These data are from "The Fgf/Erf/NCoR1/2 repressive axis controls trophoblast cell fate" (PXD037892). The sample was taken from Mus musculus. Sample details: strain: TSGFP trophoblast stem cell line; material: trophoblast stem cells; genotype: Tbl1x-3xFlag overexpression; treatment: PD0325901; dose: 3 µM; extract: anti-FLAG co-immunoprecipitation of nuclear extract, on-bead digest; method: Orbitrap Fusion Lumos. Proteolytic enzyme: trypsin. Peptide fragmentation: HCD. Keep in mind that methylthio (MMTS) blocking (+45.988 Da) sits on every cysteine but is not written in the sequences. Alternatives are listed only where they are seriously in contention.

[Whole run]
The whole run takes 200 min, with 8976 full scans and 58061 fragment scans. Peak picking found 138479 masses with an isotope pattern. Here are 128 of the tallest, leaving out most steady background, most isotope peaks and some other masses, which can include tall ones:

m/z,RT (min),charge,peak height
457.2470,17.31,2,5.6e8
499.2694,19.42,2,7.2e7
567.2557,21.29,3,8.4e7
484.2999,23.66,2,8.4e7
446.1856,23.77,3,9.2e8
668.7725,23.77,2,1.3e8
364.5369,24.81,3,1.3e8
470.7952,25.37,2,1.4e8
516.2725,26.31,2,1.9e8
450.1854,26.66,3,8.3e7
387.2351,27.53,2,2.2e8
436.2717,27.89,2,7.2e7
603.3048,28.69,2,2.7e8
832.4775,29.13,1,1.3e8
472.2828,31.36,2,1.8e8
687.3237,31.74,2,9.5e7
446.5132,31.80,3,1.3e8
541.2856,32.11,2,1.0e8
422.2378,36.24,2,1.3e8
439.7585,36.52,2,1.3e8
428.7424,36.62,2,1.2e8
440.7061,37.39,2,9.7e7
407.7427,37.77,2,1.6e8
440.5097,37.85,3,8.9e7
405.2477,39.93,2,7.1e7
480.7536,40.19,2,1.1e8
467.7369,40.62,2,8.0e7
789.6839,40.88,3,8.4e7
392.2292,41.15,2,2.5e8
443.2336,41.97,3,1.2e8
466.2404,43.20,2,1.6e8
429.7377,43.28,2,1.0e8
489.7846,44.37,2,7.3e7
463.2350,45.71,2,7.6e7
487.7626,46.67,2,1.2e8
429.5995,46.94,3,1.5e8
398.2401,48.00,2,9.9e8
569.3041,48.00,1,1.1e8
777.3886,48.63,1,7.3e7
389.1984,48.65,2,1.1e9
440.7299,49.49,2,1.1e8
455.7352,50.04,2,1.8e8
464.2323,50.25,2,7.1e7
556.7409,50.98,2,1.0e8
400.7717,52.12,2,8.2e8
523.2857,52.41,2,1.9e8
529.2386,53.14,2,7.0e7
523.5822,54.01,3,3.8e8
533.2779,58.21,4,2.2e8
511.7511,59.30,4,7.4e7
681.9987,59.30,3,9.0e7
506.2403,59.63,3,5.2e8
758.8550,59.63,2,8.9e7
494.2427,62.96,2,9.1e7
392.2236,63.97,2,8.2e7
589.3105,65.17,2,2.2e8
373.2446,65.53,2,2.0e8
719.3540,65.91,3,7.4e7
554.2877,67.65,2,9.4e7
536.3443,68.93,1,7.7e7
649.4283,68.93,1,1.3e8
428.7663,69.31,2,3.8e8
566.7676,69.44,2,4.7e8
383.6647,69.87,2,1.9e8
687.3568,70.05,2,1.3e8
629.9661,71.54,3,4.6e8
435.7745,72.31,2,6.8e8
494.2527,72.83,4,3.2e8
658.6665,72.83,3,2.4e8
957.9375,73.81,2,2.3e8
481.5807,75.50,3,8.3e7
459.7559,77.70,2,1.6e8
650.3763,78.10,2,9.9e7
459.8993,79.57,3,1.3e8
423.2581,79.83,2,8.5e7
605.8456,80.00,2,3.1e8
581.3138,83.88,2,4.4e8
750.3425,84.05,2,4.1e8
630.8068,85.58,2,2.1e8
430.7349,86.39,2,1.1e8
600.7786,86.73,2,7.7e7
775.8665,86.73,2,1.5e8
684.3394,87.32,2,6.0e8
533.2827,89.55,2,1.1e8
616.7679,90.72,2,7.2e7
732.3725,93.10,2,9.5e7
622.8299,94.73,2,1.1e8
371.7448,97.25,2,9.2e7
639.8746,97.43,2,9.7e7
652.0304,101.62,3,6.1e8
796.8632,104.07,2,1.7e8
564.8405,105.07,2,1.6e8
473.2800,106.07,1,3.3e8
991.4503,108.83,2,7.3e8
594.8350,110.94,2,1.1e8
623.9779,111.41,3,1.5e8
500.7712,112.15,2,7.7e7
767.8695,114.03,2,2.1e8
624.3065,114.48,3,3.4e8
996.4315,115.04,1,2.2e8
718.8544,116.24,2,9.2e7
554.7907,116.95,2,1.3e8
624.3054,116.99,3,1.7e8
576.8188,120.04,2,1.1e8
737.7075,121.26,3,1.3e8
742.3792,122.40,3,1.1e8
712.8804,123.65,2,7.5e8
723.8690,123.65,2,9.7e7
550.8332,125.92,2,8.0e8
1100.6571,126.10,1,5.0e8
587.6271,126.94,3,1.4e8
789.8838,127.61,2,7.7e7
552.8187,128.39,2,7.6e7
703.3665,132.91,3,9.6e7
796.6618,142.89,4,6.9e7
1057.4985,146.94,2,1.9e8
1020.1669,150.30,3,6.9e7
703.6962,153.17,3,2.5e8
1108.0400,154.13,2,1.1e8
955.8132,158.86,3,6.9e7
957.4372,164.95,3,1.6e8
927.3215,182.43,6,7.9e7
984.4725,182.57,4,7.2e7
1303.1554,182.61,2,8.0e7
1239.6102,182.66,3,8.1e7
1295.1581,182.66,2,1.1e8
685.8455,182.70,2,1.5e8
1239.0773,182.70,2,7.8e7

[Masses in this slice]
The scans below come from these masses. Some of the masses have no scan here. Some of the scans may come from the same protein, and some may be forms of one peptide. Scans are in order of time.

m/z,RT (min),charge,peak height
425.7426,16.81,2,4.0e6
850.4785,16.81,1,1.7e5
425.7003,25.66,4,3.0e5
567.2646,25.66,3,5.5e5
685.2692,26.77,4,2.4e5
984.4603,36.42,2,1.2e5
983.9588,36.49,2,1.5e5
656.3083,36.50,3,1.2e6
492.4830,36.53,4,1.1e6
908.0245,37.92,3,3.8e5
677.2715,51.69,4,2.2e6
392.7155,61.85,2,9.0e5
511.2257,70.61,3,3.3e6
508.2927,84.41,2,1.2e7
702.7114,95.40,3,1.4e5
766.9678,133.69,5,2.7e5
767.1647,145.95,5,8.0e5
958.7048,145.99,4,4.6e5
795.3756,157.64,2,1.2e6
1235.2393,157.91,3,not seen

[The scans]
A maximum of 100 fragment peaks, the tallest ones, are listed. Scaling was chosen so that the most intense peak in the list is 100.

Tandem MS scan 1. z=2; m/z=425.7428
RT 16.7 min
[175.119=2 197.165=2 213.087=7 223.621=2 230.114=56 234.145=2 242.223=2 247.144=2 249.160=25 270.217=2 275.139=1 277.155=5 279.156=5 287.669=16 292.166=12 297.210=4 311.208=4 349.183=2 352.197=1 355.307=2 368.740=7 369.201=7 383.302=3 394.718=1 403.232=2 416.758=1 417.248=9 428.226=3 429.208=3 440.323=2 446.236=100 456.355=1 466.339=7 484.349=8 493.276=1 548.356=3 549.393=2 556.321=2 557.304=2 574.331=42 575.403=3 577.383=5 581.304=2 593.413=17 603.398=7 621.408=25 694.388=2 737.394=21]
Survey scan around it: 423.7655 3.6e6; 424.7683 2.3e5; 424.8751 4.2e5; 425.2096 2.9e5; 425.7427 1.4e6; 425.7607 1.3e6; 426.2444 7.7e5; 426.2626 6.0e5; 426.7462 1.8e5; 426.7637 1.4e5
Candidate sequences:
  IYKPSSR (99%)
Protein: U2 snRNP-associated SURP motif-containing protein (U2surp, Q6NV83)
Assigned peaks:
175.119	y1
223.621	y4++
249.160	a2
277.155	b2
279.156	y5-NH3++
287.669	y5++
292.166	int(YK)
349.183	y3
369.201	y6++
428.226	y4-H2O
429.208	y4-NH3
446.236	y4
556.321	y5-H2O
557.304	y5-NH3
574.331	y5
737.394	y6

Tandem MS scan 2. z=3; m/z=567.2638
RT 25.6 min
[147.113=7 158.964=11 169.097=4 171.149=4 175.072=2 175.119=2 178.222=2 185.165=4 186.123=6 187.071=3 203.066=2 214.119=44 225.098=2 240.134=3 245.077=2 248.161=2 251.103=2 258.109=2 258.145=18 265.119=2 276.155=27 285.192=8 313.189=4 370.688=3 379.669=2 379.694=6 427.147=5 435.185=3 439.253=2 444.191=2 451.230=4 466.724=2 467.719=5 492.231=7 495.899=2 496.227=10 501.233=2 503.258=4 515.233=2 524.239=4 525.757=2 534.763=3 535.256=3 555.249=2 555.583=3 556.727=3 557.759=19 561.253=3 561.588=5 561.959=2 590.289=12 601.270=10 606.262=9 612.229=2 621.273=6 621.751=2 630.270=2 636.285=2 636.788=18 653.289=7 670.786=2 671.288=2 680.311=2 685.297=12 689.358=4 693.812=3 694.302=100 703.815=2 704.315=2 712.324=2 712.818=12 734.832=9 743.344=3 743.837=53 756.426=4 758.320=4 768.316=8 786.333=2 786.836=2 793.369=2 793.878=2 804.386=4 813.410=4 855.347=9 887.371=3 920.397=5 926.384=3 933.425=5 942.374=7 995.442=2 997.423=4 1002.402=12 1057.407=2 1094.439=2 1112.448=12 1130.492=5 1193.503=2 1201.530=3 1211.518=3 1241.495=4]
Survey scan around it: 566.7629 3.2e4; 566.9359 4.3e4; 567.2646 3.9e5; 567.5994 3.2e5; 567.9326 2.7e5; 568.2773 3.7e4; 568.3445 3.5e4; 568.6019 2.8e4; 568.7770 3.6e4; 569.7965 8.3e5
Candidate sequences:
  GGVVN(deam)AAKDEHETDEK (99%)
Protein: U2 snRNP-associated SURP motif-containing protein (U2surp, Q6NV83)
Assigned peaks:
147.113	y1
186.123	a3
187.071	int(N(deam)A)
214.119	b3
245.077	int(DE)
258.109	int(N(deam)AA)
258.145	y2-H2O
276.155	y2
285.192	a4
313.189	b4
379.669	y6++
435.185	y7-H2O++
444.191	y7++
492.231	y4
496.227	y13+++
561.588	prec-NH3+++
601.270	y10++
621.273	y5
636.788	y11++
685.297	y12-H2O++
694.302	y12++
703.815	b14-H2O++
704.315	b14-H2O++ M+1
712.818	b14++
734.832	y13-H2O++
743.837	y13++
793.369	y14++
813.410	b9
887.371	y7
1002.402	y8
1130.492	y9
1201.530	y10

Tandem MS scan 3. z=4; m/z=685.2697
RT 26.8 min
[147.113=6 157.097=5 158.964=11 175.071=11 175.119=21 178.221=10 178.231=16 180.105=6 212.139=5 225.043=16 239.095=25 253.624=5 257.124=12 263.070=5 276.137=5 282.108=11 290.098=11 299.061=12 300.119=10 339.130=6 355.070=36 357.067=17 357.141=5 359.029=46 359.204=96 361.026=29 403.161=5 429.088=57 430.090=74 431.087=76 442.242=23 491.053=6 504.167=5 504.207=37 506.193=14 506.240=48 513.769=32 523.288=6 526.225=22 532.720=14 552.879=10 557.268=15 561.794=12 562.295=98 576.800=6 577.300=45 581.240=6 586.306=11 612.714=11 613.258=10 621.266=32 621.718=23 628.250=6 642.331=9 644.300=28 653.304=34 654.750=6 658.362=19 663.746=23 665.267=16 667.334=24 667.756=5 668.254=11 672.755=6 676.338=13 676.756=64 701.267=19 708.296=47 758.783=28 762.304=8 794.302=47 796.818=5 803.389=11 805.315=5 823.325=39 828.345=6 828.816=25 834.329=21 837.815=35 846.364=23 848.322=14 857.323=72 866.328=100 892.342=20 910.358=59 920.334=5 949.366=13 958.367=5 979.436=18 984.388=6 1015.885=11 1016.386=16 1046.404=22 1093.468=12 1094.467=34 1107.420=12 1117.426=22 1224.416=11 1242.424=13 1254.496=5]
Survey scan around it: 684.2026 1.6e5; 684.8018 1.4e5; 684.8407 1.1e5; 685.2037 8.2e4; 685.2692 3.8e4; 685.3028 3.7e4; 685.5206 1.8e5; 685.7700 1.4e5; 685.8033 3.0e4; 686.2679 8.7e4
Candidate sequences:
  SSDVHSSGSSDAHM(ox)DASGPSDSDM(ox)PSR (99%)
Protein: U2 snRNP-associated SURP motif-containing protein (U2surp, Q6NV83)
Assigned peaks:
175.071	b2
175.119	y1
180.105	y3++
253.624	y4++
263.070	int(M(ox)D)
282.108	int(PSD-H2O)
290.098	b3
300.119	int(PSD)
357.141	int(GPSD)
359.204	y3
403.161	y7-H2O++
442.242	y4-CH4SO
504.207	y9++
506.193	b15+++
506.240	y4
526.225	b5
532.720	y10++
557.268	y5-CH4SO
613.258	b6
621.266	y5
644.300	y6-CH4SO
701.267	b14++
708.296	y6
758.783	b15++
794.302	b16++
805.315	y7-H2O
823.325	y7
828.816	b17-H2O++
837.815	b17++
846.364	y8-CH4SO
857.323	b18-H2O++
866.328	b18++
892.342	y8-H2O
910.358	y8
949.366	b20-H2O++
958.367	b20++
1015.885	b21++
1016.386	b21++ M+1
1046.404	b11
1254.496	b13

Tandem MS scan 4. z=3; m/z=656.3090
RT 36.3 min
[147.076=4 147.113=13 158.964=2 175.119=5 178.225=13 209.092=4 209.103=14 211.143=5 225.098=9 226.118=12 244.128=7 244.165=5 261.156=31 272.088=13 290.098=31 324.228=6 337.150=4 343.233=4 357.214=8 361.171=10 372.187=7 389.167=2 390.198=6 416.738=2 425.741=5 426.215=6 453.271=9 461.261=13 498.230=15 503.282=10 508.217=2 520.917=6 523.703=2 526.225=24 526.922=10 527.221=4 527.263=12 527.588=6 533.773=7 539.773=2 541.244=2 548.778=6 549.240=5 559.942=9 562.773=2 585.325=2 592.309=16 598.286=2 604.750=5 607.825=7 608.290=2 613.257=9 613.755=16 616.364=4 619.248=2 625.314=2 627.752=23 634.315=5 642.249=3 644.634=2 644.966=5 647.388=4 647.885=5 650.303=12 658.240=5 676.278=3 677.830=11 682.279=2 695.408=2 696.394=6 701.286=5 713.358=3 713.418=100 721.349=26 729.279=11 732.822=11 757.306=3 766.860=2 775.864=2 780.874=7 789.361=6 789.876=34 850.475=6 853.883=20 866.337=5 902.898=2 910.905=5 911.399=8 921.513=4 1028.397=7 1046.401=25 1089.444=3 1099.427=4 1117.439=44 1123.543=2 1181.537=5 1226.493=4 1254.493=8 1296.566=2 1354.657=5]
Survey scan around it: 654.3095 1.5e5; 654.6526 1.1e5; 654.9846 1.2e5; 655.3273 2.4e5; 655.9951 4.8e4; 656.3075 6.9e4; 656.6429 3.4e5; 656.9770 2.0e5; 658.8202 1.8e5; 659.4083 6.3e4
Candidate sequences:
  SSDVHSSGSSDAHPLLENK (99%)
Protein: a variant or close relative of U2 snRNP-associated SURP motif-containing protein (U2surp, Q6NV83)
Assigned peaks:
147.076	a2
147.113	y1
209.103	int(AH)
211.143	int(PL)
225.098	int(HS)
244.128	y2-NH3
261.156	y2
272.088	b3-H2O
290.098	b3
324.228	int(PLL)
357.214	y6++
361.171	a4
372.187	y3-H2O
389.167	b4
390.198	y3
416.738	y7-H2O++
425.741	y7++
453.271	int(PLLE)
461.261	y8++
498.230	a5
503.282	y4
508.217	b5-H2O
523.703	b11++
526.225	b5
559.942	y16+++
598.286	y17+++
613.257	b6
616.364	y5
625.314	y12-H2O++
627.752	b13++
634.315	y12++
650.303	prec-H2O+++
676.278	b14++
677.830	y13++
682.279	b7-H2O
695.408	y6-H2O
696.394	y6-NH3
713.418	y6
721.349	y14++
732.822	b15++
757.306	b8
780.874	y15-H2O++
789.361	b16++
789.876	y15++
850.475	y7
853.883	b17++
910.905	b18++
911.399	b18++ M+1
921.513	y8
1028.397	b11-H2O
1046.401	b11
1089.444	a12
1099.427	b12-H2O
1117.439	b12
1254.493	b13
1354.657	y13

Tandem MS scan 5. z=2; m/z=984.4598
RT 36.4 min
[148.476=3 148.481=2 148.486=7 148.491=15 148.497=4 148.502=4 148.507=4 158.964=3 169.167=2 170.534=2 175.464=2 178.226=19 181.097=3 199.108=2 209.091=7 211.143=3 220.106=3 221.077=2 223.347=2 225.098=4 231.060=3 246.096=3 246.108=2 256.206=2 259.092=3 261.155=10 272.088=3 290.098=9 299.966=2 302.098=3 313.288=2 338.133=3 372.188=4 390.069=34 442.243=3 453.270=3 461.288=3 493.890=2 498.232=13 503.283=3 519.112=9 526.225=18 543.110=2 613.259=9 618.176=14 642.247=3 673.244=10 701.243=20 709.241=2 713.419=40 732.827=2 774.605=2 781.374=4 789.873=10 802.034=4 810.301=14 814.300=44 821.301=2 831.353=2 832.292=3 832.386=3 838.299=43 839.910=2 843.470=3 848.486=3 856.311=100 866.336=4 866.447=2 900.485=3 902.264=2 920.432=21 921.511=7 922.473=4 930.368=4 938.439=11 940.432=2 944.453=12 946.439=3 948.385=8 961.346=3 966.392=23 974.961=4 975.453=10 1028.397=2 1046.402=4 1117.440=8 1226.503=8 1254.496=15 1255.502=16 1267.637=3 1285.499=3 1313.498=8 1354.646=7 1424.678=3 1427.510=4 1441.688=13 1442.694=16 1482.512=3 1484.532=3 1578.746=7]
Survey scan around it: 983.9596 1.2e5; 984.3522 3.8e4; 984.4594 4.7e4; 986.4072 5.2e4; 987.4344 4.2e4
Candidate sequences:
  SSDVHSSGSSDAHPLLENK via the M+1 peak (99%)
Protein: a variant or close relative of U2 snRNP-associated SURP motif-containing protein (U2surp, Q6NV83)
Assigned peaks:
261.155	y2
272.088	b3-H2O
290.098	b3
372.188	y3-H2O
453.270	int(PLLE)
461.288	int(HPLL)
498.232	a5
503.283	y4
526.225	b5
613.259	b6
713.419	y6
732.827	b15++
781.374	y15-NH3++
789.873	y15++
921.511	y8
940.432	y18++
974.961	prec-H2O++
975.453	prec-NH3++
1028.397	b11-H2O
1046.402	b11
1117.440	b12
1226.503	a13
1254.496	b13
1255.502	b13 M+1
1267.637	y12
1354.646	y13
1424.678	y14-NH3
1441.688	y14
1442.694	y14 M+1
1578.746	y15

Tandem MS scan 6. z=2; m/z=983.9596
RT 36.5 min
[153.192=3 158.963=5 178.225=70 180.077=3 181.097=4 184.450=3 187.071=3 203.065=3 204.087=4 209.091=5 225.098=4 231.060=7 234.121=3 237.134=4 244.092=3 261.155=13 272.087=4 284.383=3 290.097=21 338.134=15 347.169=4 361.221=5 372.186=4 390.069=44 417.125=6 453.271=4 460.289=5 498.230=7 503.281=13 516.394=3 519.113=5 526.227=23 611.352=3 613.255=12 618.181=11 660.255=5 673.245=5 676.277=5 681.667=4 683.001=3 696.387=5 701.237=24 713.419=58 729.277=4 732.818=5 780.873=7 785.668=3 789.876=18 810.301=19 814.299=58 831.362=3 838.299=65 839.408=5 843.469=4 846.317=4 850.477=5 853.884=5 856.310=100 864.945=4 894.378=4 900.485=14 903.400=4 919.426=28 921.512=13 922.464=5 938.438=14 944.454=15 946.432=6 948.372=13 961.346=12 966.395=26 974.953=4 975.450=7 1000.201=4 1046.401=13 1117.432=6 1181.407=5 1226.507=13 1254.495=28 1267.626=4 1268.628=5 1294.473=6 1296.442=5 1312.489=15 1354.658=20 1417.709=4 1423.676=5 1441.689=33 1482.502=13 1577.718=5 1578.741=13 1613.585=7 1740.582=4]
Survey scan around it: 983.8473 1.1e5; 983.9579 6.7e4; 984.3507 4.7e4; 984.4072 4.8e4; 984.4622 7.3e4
The same neutral mass as scan 4, at another charge and at about the same time. Shared peaks include scan 4's b17++, y2, y4, y6, y7, y8, y13 and y15++.
Candidate sequences:
  SSDVHSSGSSDAHPLLENK (99%)
Protein: a variant or close relative of U2 snRNP-associated SURP motif-containing protein (U2surp, Q6NV83)
Assigned peaks:
261.155	y2
272.087	b3-H2O
290.097	b3
372.186	y3-H2O
453.271	int(PLLE)
498.230	a5
503.281	y4
526.227	b5
613.255	b6
676.277	b14++
696.387	y6-NH3
713.419	y6
732.818	b15++
780.873	y15-H2O++
789.876	y15++
839.408	y16++
850.477	y7
853.884	b17++
921.512	y8
974.953	prec-H2O++
975.450	prec-NH3++
1046.401	b11
1117.432	b12
1226.507	a13
1254.495	b13
1267.626	y12
1268.628	y12 M+1
1354.658	y13
1423.676	y14-H2O
1441.689	y14
1577.718	b16
1578.741	y15

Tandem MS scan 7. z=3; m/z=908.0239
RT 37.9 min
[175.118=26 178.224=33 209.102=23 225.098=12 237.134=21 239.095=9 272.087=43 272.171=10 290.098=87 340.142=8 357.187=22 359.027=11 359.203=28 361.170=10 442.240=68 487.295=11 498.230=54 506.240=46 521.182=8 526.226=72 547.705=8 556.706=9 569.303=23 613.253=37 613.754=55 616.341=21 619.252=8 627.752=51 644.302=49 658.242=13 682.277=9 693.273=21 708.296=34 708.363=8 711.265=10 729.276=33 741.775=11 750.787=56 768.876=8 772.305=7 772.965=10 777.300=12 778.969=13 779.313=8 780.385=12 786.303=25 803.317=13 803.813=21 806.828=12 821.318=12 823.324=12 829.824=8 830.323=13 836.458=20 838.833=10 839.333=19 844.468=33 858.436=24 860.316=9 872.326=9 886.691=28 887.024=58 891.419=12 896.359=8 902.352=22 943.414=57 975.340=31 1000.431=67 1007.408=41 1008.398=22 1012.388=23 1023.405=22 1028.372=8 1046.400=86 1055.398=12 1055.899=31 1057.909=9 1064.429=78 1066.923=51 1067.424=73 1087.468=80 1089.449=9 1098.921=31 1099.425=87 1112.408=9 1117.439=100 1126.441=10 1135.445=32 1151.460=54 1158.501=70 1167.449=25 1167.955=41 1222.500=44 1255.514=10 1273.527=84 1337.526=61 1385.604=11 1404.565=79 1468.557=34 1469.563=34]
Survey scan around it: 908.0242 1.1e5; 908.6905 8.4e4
Relative to scan 3, this peptide measures about 16.00 Da lighter. The peaks in common include scan 3's b5, b6, b11, y1, y3, y4, y6 and y7. Shifted by that mass, divided by the ion's charge: scan 3's b14++ to 693.273, b15++ to 750.787, b16++ to 786.303, b17++ to 829.824.
Candidate sequences:
  SSDVHSSGSSDAHMDASGPSDSDM(ox)PSR (99%)
Protein: U2 snRNP-associated SURP motif-containing protein (U2surp, Q6NV83)
Assigned peaks:
175.118	y1
209.102	int(AH)
225.098	int(HS)
237.134	int(VH)
272.087	b3-H2O
290.098	b3
340.142	int(AHM)
359.203	y3
442.240	y4-CH4SO
498.230	a5
506.240	y4
526.226	b5
613.253	b6
627.752	b13++
644.302	y6-CH4SO
682.277	b7-H2O
693.273	b14++
708.296	y6
741.775	b15-H2O++
750.787	b15++
777.300	b16-H2O++
786.303	b16++
803.317	y15++
803.813	y15++ M+1
823.324	y7
829.824	b17++
830.323	y16-NH3++
838.833	y16++
839.333	y16++ M+1
886.691	prec-CH4SO+++
887.024	prec-CH4SO+++ M+1
902.352	prec-NH3+++
943.414	y9-CH4SO
1000.431	y10-CH4SO
1007.408	y9
1023.405	y21-CH4SO++
1046.400	b11
1055.398	y21++
1064.429	y10
1066.923	y22-CH4SO++
1067.424	y22-CH4SO++ M+1
1087.468	y11-CH4SO
1089.449	a12
1098.921	y22++
1099.425	b12-H2O
1117.439	b12
1135.445	y23-CH4SO++
1151.460	y11
1158.501	y12-CH4SO
1167.449	y23++
1167.955	y23++ M+1
1222.500	y12
1273.527	y13-CH4SO
1337.526	y13
1404.565	y14-CH4SO
1468.557	y14
1469.563	y14 M+1

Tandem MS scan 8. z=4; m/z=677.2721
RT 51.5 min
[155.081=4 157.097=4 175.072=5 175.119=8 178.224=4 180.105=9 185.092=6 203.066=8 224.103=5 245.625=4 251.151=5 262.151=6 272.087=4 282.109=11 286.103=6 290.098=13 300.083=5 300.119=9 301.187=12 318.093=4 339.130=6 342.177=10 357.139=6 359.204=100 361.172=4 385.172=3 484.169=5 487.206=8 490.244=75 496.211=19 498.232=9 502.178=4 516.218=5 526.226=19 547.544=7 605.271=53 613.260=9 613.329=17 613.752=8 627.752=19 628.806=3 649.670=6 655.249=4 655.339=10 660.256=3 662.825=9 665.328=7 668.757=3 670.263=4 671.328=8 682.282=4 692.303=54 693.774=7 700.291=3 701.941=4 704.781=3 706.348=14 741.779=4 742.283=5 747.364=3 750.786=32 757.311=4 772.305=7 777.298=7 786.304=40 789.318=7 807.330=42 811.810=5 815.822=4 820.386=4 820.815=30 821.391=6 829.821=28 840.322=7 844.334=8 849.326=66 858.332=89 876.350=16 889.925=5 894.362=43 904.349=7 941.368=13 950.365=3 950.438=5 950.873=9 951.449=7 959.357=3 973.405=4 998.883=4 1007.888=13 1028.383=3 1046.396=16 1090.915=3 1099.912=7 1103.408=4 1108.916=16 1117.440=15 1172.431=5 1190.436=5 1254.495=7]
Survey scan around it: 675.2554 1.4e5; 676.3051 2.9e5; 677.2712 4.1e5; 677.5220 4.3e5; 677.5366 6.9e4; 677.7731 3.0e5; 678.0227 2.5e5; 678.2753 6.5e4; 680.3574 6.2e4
Against scan 7, this peptide measures about 15.99 Da lighter. Shared peaks include scan 7's b11, b12, b13++, b15++, b16++, b17++, y1 and y3. Shifted by that mass: that scan's y4 to 490.244, y6 to 692.303, y7 to 807.330.
Candidate sequences:
  SSDVHSSGSSDAHMDASGPSDSDMPSR (99%)
Protein: U2 snRNP-associated SURP motif-containing protein (U2surp, Q6NV83)
Assigned peaks:
155.081	int(GP)
157.097	int(PS-CO)
175.072	b2
175.119	y1
180.105	y3++
185.092	int(PS)
203.066	int(SD)
245.625	y4++
262.151	y2
272.087	b3-H2O
282.109	int(PSD-H2O)
290.098	b3
300.083	int(DSD-H2O)
300.119	int(PSD)
318.093	int(DSD)
342.177	y3-NH3
357.139	int(GPSD)
359.204	y3
487.206	y9-H2O++
490.244	y4
496.211	y9++
498.232	a5
502.178	int(PSDSD)
526.226	b5
605.271	y5
613.260	b6
627.752	b13++
682.282	b7-H2O
692.303	y6
700.291	b7
741.779	b15-H2O++
742.283	b15-H2O++ M+1
750.786	b15++
757.311	b8
777.298	b16-H2O++
786.304	b16++
789.318	y7-H2O
807.330	y7
820.815	b17-H2O++
829.821	b17++
849.326	b18-H2O++
858.332	b18++
876.350	y8-H2O
894.362	y8
941.368	b20-H2O++
973.405	y9-H2O
998.883	b21-H2O++
1007.888	b21++
1028.383	b11-H2O
1046.396	b11
1099.912	b23-H2O++
1108.916	b23++
1117.440	b12
1254.495	b13

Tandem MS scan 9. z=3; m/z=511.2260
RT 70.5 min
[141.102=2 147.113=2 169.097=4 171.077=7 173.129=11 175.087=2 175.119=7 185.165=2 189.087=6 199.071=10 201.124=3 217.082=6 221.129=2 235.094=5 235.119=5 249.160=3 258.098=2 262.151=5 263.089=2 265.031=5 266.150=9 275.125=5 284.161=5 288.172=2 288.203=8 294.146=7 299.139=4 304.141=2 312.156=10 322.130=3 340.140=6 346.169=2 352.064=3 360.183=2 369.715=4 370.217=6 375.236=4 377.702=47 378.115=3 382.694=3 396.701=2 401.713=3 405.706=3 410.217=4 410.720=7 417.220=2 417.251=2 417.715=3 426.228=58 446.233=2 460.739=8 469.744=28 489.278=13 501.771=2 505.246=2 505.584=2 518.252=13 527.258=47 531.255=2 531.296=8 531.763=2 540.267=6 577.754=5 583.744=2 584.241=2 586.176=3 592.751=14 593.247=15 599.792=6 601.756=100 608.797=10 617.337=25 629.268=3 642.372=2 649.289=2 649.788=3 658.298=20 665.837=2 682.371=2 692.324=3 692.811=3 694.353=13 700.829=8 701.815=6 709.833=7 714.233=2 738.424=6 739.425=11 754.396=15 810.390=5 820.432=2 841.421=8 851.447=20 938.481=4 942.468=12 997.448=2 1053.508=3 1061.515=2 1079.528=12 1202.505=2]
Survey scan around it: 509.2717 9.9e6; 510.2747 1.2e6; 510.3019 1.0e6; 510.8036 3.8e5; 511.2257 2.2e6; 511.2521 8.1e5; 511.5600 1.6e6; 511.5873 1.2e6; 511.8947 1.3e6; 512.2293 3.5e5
Candidate sequences:
  ESLCDSPHQNLSR (99%)
Protein: U2 snRNP-associated SURP motif-containing protein (U2surp, Q6NV83)
Assigned peaks:
173.129	int(SL-CO)
175.119	y1
189.087	a2
199.071	b2-H2O
201.124	int(SL)
217.082	b2
235.094	int(LC-CO)
235.119	int(PH)
262.151	y2
263.089	int(LC)
265.031	int(CD)
312.156	b3-H2O
352.064	int(CDS)
375.236	y3
377.702	y6++
378.115	int(LCD)
417.220	y7-H2O++
417.715	y7-NH3++
426.228	y7++
460.739	y8-H2O++
469.744	y8++
489.278	y4
518.252	y9-H2O++
527.258	y9++
592.751	y10-H2O++
593.247	y10-NH3++
601.756	y10++
617.337	y5
649.289	y11-H2O++
649.788	y11-NH3++
658.298	y11++
692.811	y12-H2O++
701.815	y12++
754.396	y6
851.447	y7
938.481	y8
1053.508	y9
1202.505	y10

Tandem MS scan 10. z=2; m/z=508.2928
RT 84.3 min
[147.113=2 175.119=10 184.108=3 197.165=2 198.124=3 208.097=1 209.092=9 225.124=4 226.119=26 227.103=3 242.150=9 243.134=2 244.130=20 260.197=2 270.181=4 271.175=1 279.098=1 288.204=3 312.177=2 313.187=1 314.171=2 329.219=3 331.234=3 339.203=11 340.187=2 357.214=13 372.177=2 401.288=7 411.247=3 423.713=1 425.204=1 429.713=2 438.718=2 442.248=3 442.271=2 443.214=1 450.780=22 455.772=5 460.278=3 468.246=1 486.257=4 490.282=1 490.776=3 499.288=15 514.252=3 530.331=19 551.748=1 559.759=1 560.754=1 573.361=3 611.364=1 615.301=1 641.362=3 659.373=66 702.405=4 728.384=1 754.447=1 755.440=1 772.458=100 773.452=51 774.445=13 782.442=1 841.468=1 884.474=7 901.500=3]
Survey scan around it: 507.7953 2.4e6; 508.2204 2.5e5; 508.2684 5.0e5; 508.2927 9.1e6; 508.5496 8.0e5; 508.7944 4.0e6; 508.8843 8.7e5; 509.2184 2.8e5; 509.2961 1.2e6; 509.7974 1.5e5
Candidate sequences:
  DKLEEILR (99%)
Protein: U2 snRNP-associated SURP motif-containing protein (U2surp, Q6NV83) (or a close relative)
Assigned peaks:
175.119	y1
225.124	int(LE-H2O)
226.119	b2-H2O
227.103	b2-NH3
243.134	int(LE)
244.130	b2
271.175	y2-NH3
288.204	y2
329.219	a3
339.203	b3-H2O
340.187	b3-NH3
357.214	b3
372.177	int(LEE)
401.288	y3
442.271	y7-NH3++
450.780	y7++
468.246	b4-H2O
486.257	b4
499.288	prec-H2O++
530.331	y4
615.301	b5
641.362	y5-H2O
659.373	y5
728.384	b6
754.447	y6-H2O
772.458	y6
841.468	b7

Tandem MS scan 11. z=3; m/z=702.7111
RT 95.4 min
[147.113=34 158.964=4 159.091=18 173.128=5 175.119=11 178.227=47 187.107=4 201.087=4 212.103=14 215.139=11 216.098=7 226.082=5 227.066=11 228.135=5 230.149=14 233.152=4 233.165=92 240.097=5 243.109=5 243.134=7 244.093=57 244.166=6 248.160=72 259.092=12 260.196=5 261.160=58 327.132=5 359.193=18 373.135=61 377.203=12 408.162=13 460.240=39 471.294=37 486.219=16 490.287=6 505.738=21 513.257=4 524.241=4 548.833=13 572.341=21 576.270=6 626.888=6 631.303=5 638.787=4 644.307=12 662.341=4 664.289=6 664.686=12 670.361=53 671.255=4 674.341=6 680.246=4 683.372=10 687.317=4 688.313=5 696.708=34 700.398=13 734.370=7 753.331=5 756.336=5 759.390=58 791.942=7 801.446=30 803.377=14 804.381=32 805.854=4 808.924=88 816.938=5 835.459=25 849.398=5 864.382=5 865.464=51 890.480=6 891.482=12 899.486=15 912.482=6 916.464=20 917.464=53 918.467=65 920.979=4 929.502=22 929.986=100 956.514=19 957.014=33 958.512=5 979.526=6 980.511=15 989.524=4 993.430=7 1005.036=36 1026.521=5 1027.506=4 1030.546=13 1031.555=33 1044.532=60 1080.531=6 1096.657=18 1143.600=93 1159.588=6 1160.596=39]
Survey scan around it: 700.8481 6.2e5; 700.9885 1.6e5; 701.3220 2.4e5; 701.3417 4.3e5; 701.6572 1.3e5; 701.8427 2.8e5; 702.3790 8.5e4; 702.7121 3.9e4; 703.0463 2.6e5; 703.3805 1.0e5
Candidate sequences:
  PPNQSSNERPPSLLVIETK (99%)
Protein: U2 snRNP-associated SURP motif-containing protein (U2surp, Q6NV83)
Assigned peaks:
147.113	y1
230.149	y2-H2O
248.160	y2
359.193	y3-H2O
377.203	y3
490.287	y4
505.738	b9++
524.241	b5
548.833	y10++
626.888	y11++
670.361	y18+++
696.708	prec-H2O+++
759.390	b14++
791.942	y14++
808.924	b15++
835.459	y15++
865.464	b16++
890.480	y16-H2O++
899.486	y16++
920.979	b17-H2O++
929.986	b17++
956.514	y17++
957.014	y17++ M+1
980.511	b18++
993.430	b9-NH3
1005.036	y18++
1096.657	y10

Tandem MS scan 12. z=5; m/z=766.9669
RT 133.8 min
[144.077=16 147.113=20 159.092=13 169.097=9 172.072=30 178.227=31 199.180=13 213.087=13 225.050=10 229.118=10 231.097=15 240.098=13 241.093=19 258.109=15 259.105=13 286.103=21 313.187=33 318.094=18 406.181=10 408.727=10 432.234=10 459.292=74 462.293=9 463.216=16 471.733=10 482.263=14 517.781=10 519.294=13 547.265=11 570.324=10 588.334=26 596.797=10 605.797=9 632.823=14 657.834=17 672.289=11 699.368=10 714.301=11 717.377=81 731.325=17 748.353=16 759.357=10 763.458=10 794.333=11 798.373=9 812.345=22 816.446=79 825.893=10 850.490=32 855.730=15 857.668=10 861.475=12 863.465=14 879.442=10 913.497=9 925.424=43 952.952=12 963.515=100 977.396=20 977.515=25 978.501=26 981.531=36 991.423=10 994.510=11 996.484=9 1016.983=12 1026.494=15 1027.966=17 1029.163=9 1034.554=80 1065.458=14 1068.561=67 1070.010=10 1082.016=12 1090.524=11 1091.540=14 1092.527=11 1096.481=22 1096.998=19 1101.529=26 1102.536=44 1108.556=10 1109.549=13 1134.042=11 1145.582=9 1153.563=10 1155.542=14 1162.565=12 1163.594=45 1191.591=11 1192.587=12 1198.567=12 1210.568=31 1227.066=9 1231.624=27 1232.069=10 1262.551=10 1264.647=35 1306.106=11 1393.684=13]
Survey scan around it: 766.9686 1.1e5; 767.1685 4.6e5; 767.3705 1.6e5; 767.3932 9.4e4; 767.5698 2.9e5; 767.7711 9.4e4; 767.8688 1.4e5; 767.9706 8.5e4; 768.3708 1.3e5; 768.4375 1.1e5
Candidate sequences:
  NGSFWRPPPLNPYLHGMSEEQETEAFVEEPSKK (99%)
Protein: U2 snRNP-associated SURP motif-containing protein (U2surp, Q6NV83)
Assigned peaks:
144.077	a2
147.113	y1
159.092	imm W
172.072	b2
213.087	int(ET-H2O)
229.118	int(VE)
231.097	int(ET)
240.098	int(EQ-H2O)
241.093	b3-H2O
258.109	int(EQ)
259.105	b3
313.187	int(PSK)
408.727	y7++
459.292	y4
463.216	b8-NH3++
471.733	b8++
482.263	y8++
517.781	y9++
519.294	int(PPPLN)
570.324	y5-H2O
588.334	y5
632.823	y11++
699.368	y6-H2O
717.377	y6
731.325	y19+++
748.353	b6
816.446	y7
825.893	y14++
855.730	y22+++
925.424	b8-NH3
963.515	y8
1026.494	b18++
1027.966	y18++
1034.554	y9
1082.016	b19-H2O++
1145.582	y10-H2O
1155.542	b20++
1163.594	y10
1210.568	b21-H2O++
1264.647	y11
1393.684	y12

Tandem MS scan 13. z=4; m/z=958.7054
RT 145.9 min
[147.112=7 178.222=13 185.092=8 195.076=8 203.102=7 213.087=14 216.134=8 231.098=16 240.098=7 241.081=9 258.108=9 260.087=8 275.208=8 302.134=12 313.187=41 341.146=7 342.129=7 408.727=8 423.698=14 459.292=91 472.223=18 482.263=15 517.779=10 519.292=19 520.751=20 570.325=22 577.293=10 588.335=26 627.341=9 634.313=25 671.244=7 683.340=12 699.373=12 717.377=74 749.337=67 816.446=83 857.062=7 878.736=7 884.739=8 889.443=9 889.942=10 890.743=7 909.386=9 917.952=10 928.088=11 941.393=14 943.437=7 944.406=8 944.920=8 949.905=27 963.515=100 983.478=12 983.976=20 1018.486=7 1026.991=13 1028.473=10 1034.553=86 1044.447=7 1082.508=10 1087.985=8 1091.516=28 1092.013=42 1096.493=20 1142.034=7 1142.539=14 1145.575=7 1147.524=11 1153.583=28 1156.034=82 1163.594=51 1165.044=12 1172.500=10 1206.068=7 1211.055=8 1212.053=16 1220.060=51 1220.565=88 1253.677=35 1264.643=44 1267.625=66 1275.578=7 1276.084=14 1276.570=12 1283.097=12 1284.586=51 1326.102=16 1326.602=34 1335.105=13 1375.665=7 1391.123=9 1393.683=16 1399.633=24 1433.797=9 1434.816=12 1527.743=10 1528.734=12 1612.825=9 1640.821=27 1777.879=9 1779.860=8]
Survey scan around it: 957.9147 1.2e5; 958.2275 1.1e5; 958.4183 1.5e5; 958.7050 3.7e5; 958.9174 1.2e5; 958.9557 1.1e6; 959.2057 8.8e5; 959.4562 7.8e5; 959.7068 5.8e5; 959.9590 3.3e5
Relative to scan 12, the neutral mass is about 0.99 Da heavier. Shared peaks include scan 12's y7++, y8, y8++, y9, y9++, y10, y11 and y12. Moved by the same mass, divided by the ion's charge: that scan's b6 to 749.337, b8++ to 472.223, b18++ to 1026.991, b20++ to 1156.034.
Candidate sequences:
  N(deam)GSFWRPPPLNPYLHGMSEEQETEAFVEEPSKK (95%)
Protein: U2 snRNP-associated SURP motif-containing protein (U2surp, Q6NV83)
Assigned peaks:
147.112	y1
185.092	int(PS)
203.102	int(ET-CO)
213.087	int(ET-H2O)
216.134	int(SK)
231.098	int(ET)
240.098	int(EQ-H2O)
258.108	int(EQ)
260.087	b3
275.208	y2
302.134	int(TEA)
313.187	int(PSK)
408.727	y7++
423.698	b7++
459.292	y4
472.223	b8++
482.263	y8++
517.779	y9++
519.292	int(PPPLN)
520.751	b9++
570.325	y5-H2O
577.293	b10++
588.335	y5
634.313	b11++
699.373	y6-H2O
717.377	y6
749.337	b6
816.446	y7
889.443	b15++
889.942	b15++ M+1
917.952	b16++
943.437	b8
963.515	y8
983.478	b17++
983.976	b17++ M+1
1018.486	b18-NH3++
1026.991	b18++
1034.553	y9
1082.508	b19-H2O++
1087.985	y19-NH3++
1091.516	b19++
1092.013	b19++ M+1
1096.493	y19++
1145.575	y10-H2O
1147.524	b20-NH3++
1153.583	b10
1156.034	b20++
1163.594	y10
1211.055	b21-H2O++
1220.060	b21++
1220.565	b21++ M+1
1264.643	y11
1267.625	b11
1275.578	b22-H2O++
1276.084	b22-NH3++
1283.097	y22++
1284.586	b22++
1326.102	b23-H2O++
1326.602	b23-NH3++
1335.105	b23++
1375.665	y12-H2O
1391.123	b24-NH3++
1393.683	y12
1399.633	b24++
1527.743	b13
1528.734	b13 M+1
1612.825	a14
1640.821	b14
1777.879	b15

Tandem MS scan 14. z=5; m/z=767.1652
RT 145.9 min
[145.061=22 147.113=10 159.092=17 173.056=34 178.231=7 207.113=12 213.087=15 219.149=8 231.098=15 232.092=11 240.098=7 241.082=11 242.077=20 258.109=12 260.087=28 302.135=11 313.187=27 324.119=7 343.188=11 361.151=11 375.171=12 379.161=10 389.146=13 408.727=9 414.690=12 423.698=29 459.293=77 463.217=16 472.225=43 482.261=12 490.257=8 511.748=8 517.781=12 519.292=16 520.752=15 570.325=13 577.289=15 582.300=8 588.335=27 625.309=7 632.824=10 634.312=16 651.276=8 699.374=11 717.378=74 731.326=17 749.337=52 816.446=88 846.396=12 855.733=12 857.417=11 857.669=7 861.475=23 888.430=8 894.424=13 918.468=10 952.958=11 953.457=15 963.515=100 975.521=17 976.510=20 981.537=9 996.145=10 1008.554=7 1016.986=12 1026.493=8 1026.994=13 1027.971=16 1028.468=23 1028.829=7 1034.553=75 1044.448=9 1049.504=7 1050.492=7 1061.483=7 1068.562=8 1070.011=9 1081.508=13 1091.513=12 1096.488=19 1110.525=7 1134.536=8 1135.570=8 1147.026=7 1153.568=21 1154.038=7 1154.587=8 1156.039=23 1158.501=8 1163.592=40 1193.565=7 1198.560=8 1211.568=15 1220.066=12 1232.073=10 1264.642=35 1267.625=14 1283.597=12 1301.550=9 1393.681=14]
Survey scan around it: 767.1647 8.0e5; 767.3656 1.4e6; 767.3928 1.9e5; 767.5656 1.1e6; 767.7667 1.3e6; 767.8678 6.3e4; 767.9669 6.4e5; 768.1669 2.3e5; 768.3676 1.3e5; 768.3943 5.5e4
The same neutral mass as scan 13, in a different charge state and at about the same time. Recurring here: that scan's y8, y8++, y9, y9++, y10, y11, y12 and y19++.
Candidate sequences:
  N(deam)GSFWRPPPLNPYLHGMSEEQETEAFVEEPSKK (99%)
Protein: U2 snRNP-associated SURP motif-containing protein (U2surp, Q6NV83)
Assigned peaks:
145.061	a2
147.113	y1
159.092	imm W
173.056	b2
213.087	int(ET-H2O)
231.098	int(ET)
232.092	a3
240.098	int(EQ-H2O)
242.077	b3-H2O
258.109	int(EQ)
260.087	b3
302.135	int(TEA)
313.187	int(PSK)
343.188	int(WR)
375.171	b6++
389.146	b4-H2O
408.727	y7++
414.690	b7-H2O++
423.698	b7++
459.293	y4
463.217	b8-H2O++
472.225	b8++
482.261	y8++
490.257	int(FWR)
511.748	b9-H2O++
517.781	y9++
519.292	int(PPPLN)
520.752	b9++
570.325	y5-H2O
577.289	b10++
582.300	y10++
588.335	y5
625.309	b11-H2O++
632.824	y11++
634.312	b11++
699.374	y6-H2O
717.378	y6
731.326	y19+++
749.337	b6
816.446	y7
846.396	b7
855.733	y22+++
963.515	y8
996.145	y26+++
1026.994	b18++
1027.971	y18++
1028.468	y18++ M+1
1034.553	y9
1091.513	b19++
1096.488	y19++
1135.570	b10-H2O
1147.026	b20-H2O++
1156.039	b20++
1163.592	y10
1220.066	b21++
1264.642	y11
1267.625	b11
1393.681	y12

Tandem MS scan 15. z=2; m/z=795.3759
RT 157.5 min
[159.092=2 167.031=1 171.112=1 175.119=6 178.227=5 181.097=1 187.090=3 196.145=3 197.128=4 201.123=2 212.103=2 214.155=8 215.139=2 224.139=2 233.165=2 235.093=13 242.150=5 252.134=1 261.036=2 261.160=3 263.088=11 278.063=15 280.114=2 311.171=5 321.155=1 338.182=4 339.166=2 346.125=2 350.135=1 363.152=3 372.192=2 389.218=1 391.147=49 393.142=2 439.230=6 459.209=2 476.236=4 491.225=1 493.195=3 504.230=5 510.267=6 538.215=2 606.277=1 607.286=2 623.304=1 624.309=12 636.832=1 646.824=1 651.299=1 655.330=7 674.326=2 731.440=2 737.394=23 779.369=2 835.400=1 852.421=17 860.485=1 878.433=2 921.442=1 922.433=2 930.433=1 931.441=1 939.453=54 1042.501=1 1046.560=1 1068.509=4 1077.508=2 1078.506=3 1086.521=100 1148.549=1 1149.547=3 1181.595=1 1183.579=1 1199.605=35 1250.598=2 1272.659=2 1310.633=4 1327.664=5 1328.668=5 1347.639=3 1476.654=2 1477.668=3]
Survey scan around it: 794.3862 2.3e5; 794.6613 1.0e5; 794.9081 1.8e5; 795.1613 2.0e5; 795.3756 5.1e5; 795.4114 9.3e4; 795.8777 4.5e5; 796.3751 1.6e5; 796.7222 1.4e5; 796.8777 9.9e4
Candidate sequences:
  LCQIFSDLNATYR (99%)
Protein: U2 snRNP-associated SURP motif-containing protein (U2surp, Q6NV83)
Assigned peaks:
175.119	y1
214.155	int(QI-CO)
233.165	int(IF-CO)
235.093	a2
242.150	int(QI)
261.160	int(IF)
263.088	b2
278.063	int(CQ)
321.155	y2-NH3
338.182	y2
350.135	int(FSD)
363.152	a3
389.218	int(QIF)
391.147	b3
439.230	y3
476.236	a4
504.230	b4
510.267	y4
538.215	int(CQIF)
607.286	y5-NH3
623.304	a5
624.309	y5
651.299	b5
655.330	y11-H2O++
737.394	y6
835.400	y7-NH3
852.421	y7
921.442	y8-H2O
922.433	y8-NH3
939.453	y8
1068.509	y9-H2O
1086.521	y9
1181.595	y10-H2O
1199.605	y10
1310.633	y11-NH3
1327.664	y11
1328.668	y11 M+1
1476.654	y12
1477.668	y12 M+1

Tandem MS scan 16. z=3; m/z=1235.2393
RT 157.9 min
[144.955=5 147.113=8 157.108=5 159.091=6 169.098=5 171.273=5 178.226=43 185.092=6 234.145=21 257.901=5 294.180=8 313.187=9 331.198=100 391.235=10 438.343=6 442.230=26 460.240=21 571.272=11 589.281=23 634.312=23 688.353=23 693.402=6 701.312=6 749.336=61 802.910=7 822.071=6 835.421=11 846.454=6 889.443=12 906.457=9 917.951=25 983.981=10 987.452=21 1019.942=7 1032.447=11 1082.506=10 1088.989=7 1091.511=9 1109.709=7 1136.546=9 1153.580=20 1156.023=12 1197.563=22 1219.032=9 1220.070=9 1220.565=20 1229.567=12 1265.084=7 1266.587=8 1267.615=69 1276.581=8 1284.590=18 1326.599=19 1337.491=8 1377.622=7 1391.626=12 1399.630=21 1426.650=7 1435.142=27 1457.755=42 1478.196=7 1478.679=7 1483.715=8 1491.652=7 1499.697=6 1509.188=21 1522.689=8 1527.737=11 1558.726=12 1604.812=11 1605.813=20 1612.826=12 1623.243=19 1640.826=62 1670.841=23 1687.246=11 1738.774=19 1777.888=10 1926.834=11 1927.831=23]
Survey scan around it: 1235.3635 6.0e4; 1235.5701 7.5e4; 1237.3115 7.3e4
Relative to scan 14, the neutral mass is about 128.09 Da lighter. The peaks in common include that scan's b6, b11, b11++, b19++, b20++, b21++ and y1. Shifted by that mass: scan 14's y4 to 331.198 (y3 here), y5 to 460.240 (y4 here), y6 to 589.281 (y5 here), y7 to 688.353 (y6 here), y8 to 835.421 (y7 here).
Candidate sequences:
  N(deam)GSFWRPPPLNPYLHGMSEEQETEAFVEEPSK (90%)
Protein: U2 snRNP-associated SURP motif-containing protein (U2surp, Q6NV83)
Assigned peaks:
147.113	y1
159.091	imm W
185.092	int(PS)
234.145	y2
313.187	y3-H2O
331.198	y3
442.230	y4-H2O
460.240	y4
571.272	y5-H2O
589.281	y5
634.312	b11++
688.353	y6
749.336	b6
835.421	y7
889.443	b15++
906.457	y8
917.951	b16++
1032.447	y18++
1082.506	b19-H2O++
1088.989	y19++
1091.511	b19++
1136.546	y10
1153.580	b10
1156.023	b20++
1219.032	y21++
1220.070	b21++
1220.565	b21++ M+1
1229.567	prec-NH3+++
1267.615	b11
1284.590	b22++
1326.599	b23-NH3++
1399.630	b24++
1426.650	b25-NH3++
1435.142	b25++
1478.196	y26++
1499.697	b26-H2O++
1522.689	y13
1527.737	b13
1612.826	a14
1640.826	b14
1687.246	b29++
1738.774	y15
1777.888	b15
1926.834	y17
1927.831	y17 M+1

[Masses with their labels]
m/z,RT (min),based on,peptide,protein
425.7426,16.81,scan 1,IYKPSSR,U2surp
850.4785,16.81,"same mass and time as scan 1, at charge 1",IYKPSSR,U2surp
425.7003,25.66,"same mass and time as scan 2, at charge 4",GGVVN(deam)AAKDEHETDEK,U2surp
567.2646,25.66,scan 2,GGVVN(deam)AAKDEHETDEK,U2surp
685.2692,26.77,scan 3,SSDVHSSGSSDAHM(ox)DASGPSDSDM(ox)PSR,U2surp
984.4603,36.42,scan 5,SSDVHSSGSSDAHPLLENK via the M+1 peak,a variant or close relative of U2surp
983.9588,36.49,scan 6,SSDVHSSGSSDAHPLLENK,a variant or close relative of U2surp
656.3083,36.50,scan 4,SSDVHSSGSSDAHPLLENK,a variant or close relative of U2surp
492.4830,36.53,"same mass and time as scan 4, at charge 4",SSDVHSSGSSDAHPLLENK,a variant or close relative of U2surp
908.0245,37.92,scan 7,SSDVHSSGSSDAHMDASGPSDSDM(ox)PSR,U2surp
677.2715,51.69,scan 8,SSDVHSSGSSDAHMDASGPSDSDMPSR,U2surp
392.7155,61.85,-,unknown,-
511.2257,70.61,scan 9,ESLCDSPHQNLSR,U2surp
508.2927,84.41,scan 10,DKLEEILR,U2surp (or a close relative)
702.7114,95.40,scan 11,PPNQSSNERPPSLLVIETK,U2surp
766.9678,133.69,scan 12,NGSFWRPPPLNPYLHGMSEEQETEAFVEEPSKK,U2surp
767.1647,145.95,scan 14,N(deam)GSFWRPPPLNPYLHGMSEEQETEAFVEEPSKK,U2surp
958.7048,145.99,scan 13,N(deam)GSFWRPPPLNPYLHGMSEEQETEAFVEEPSKK,U2surp
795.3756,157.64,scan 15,LCQIFSDLNATYR,U2surp
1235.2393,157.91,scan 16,N(deam)GSFWRPPPLNPYLHGMSEEQETEAFVEEPSK,U2surp

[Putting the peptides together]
- Scans 1, 2, 3, 4, 5, 6, 7, 8, 9, 10, 11, 12, 13, 14, 15 and 16: 10 peptides of U2 snRNP-associated SURP motif-containing protein (U2surp, Q6NV83) or of its close relatives.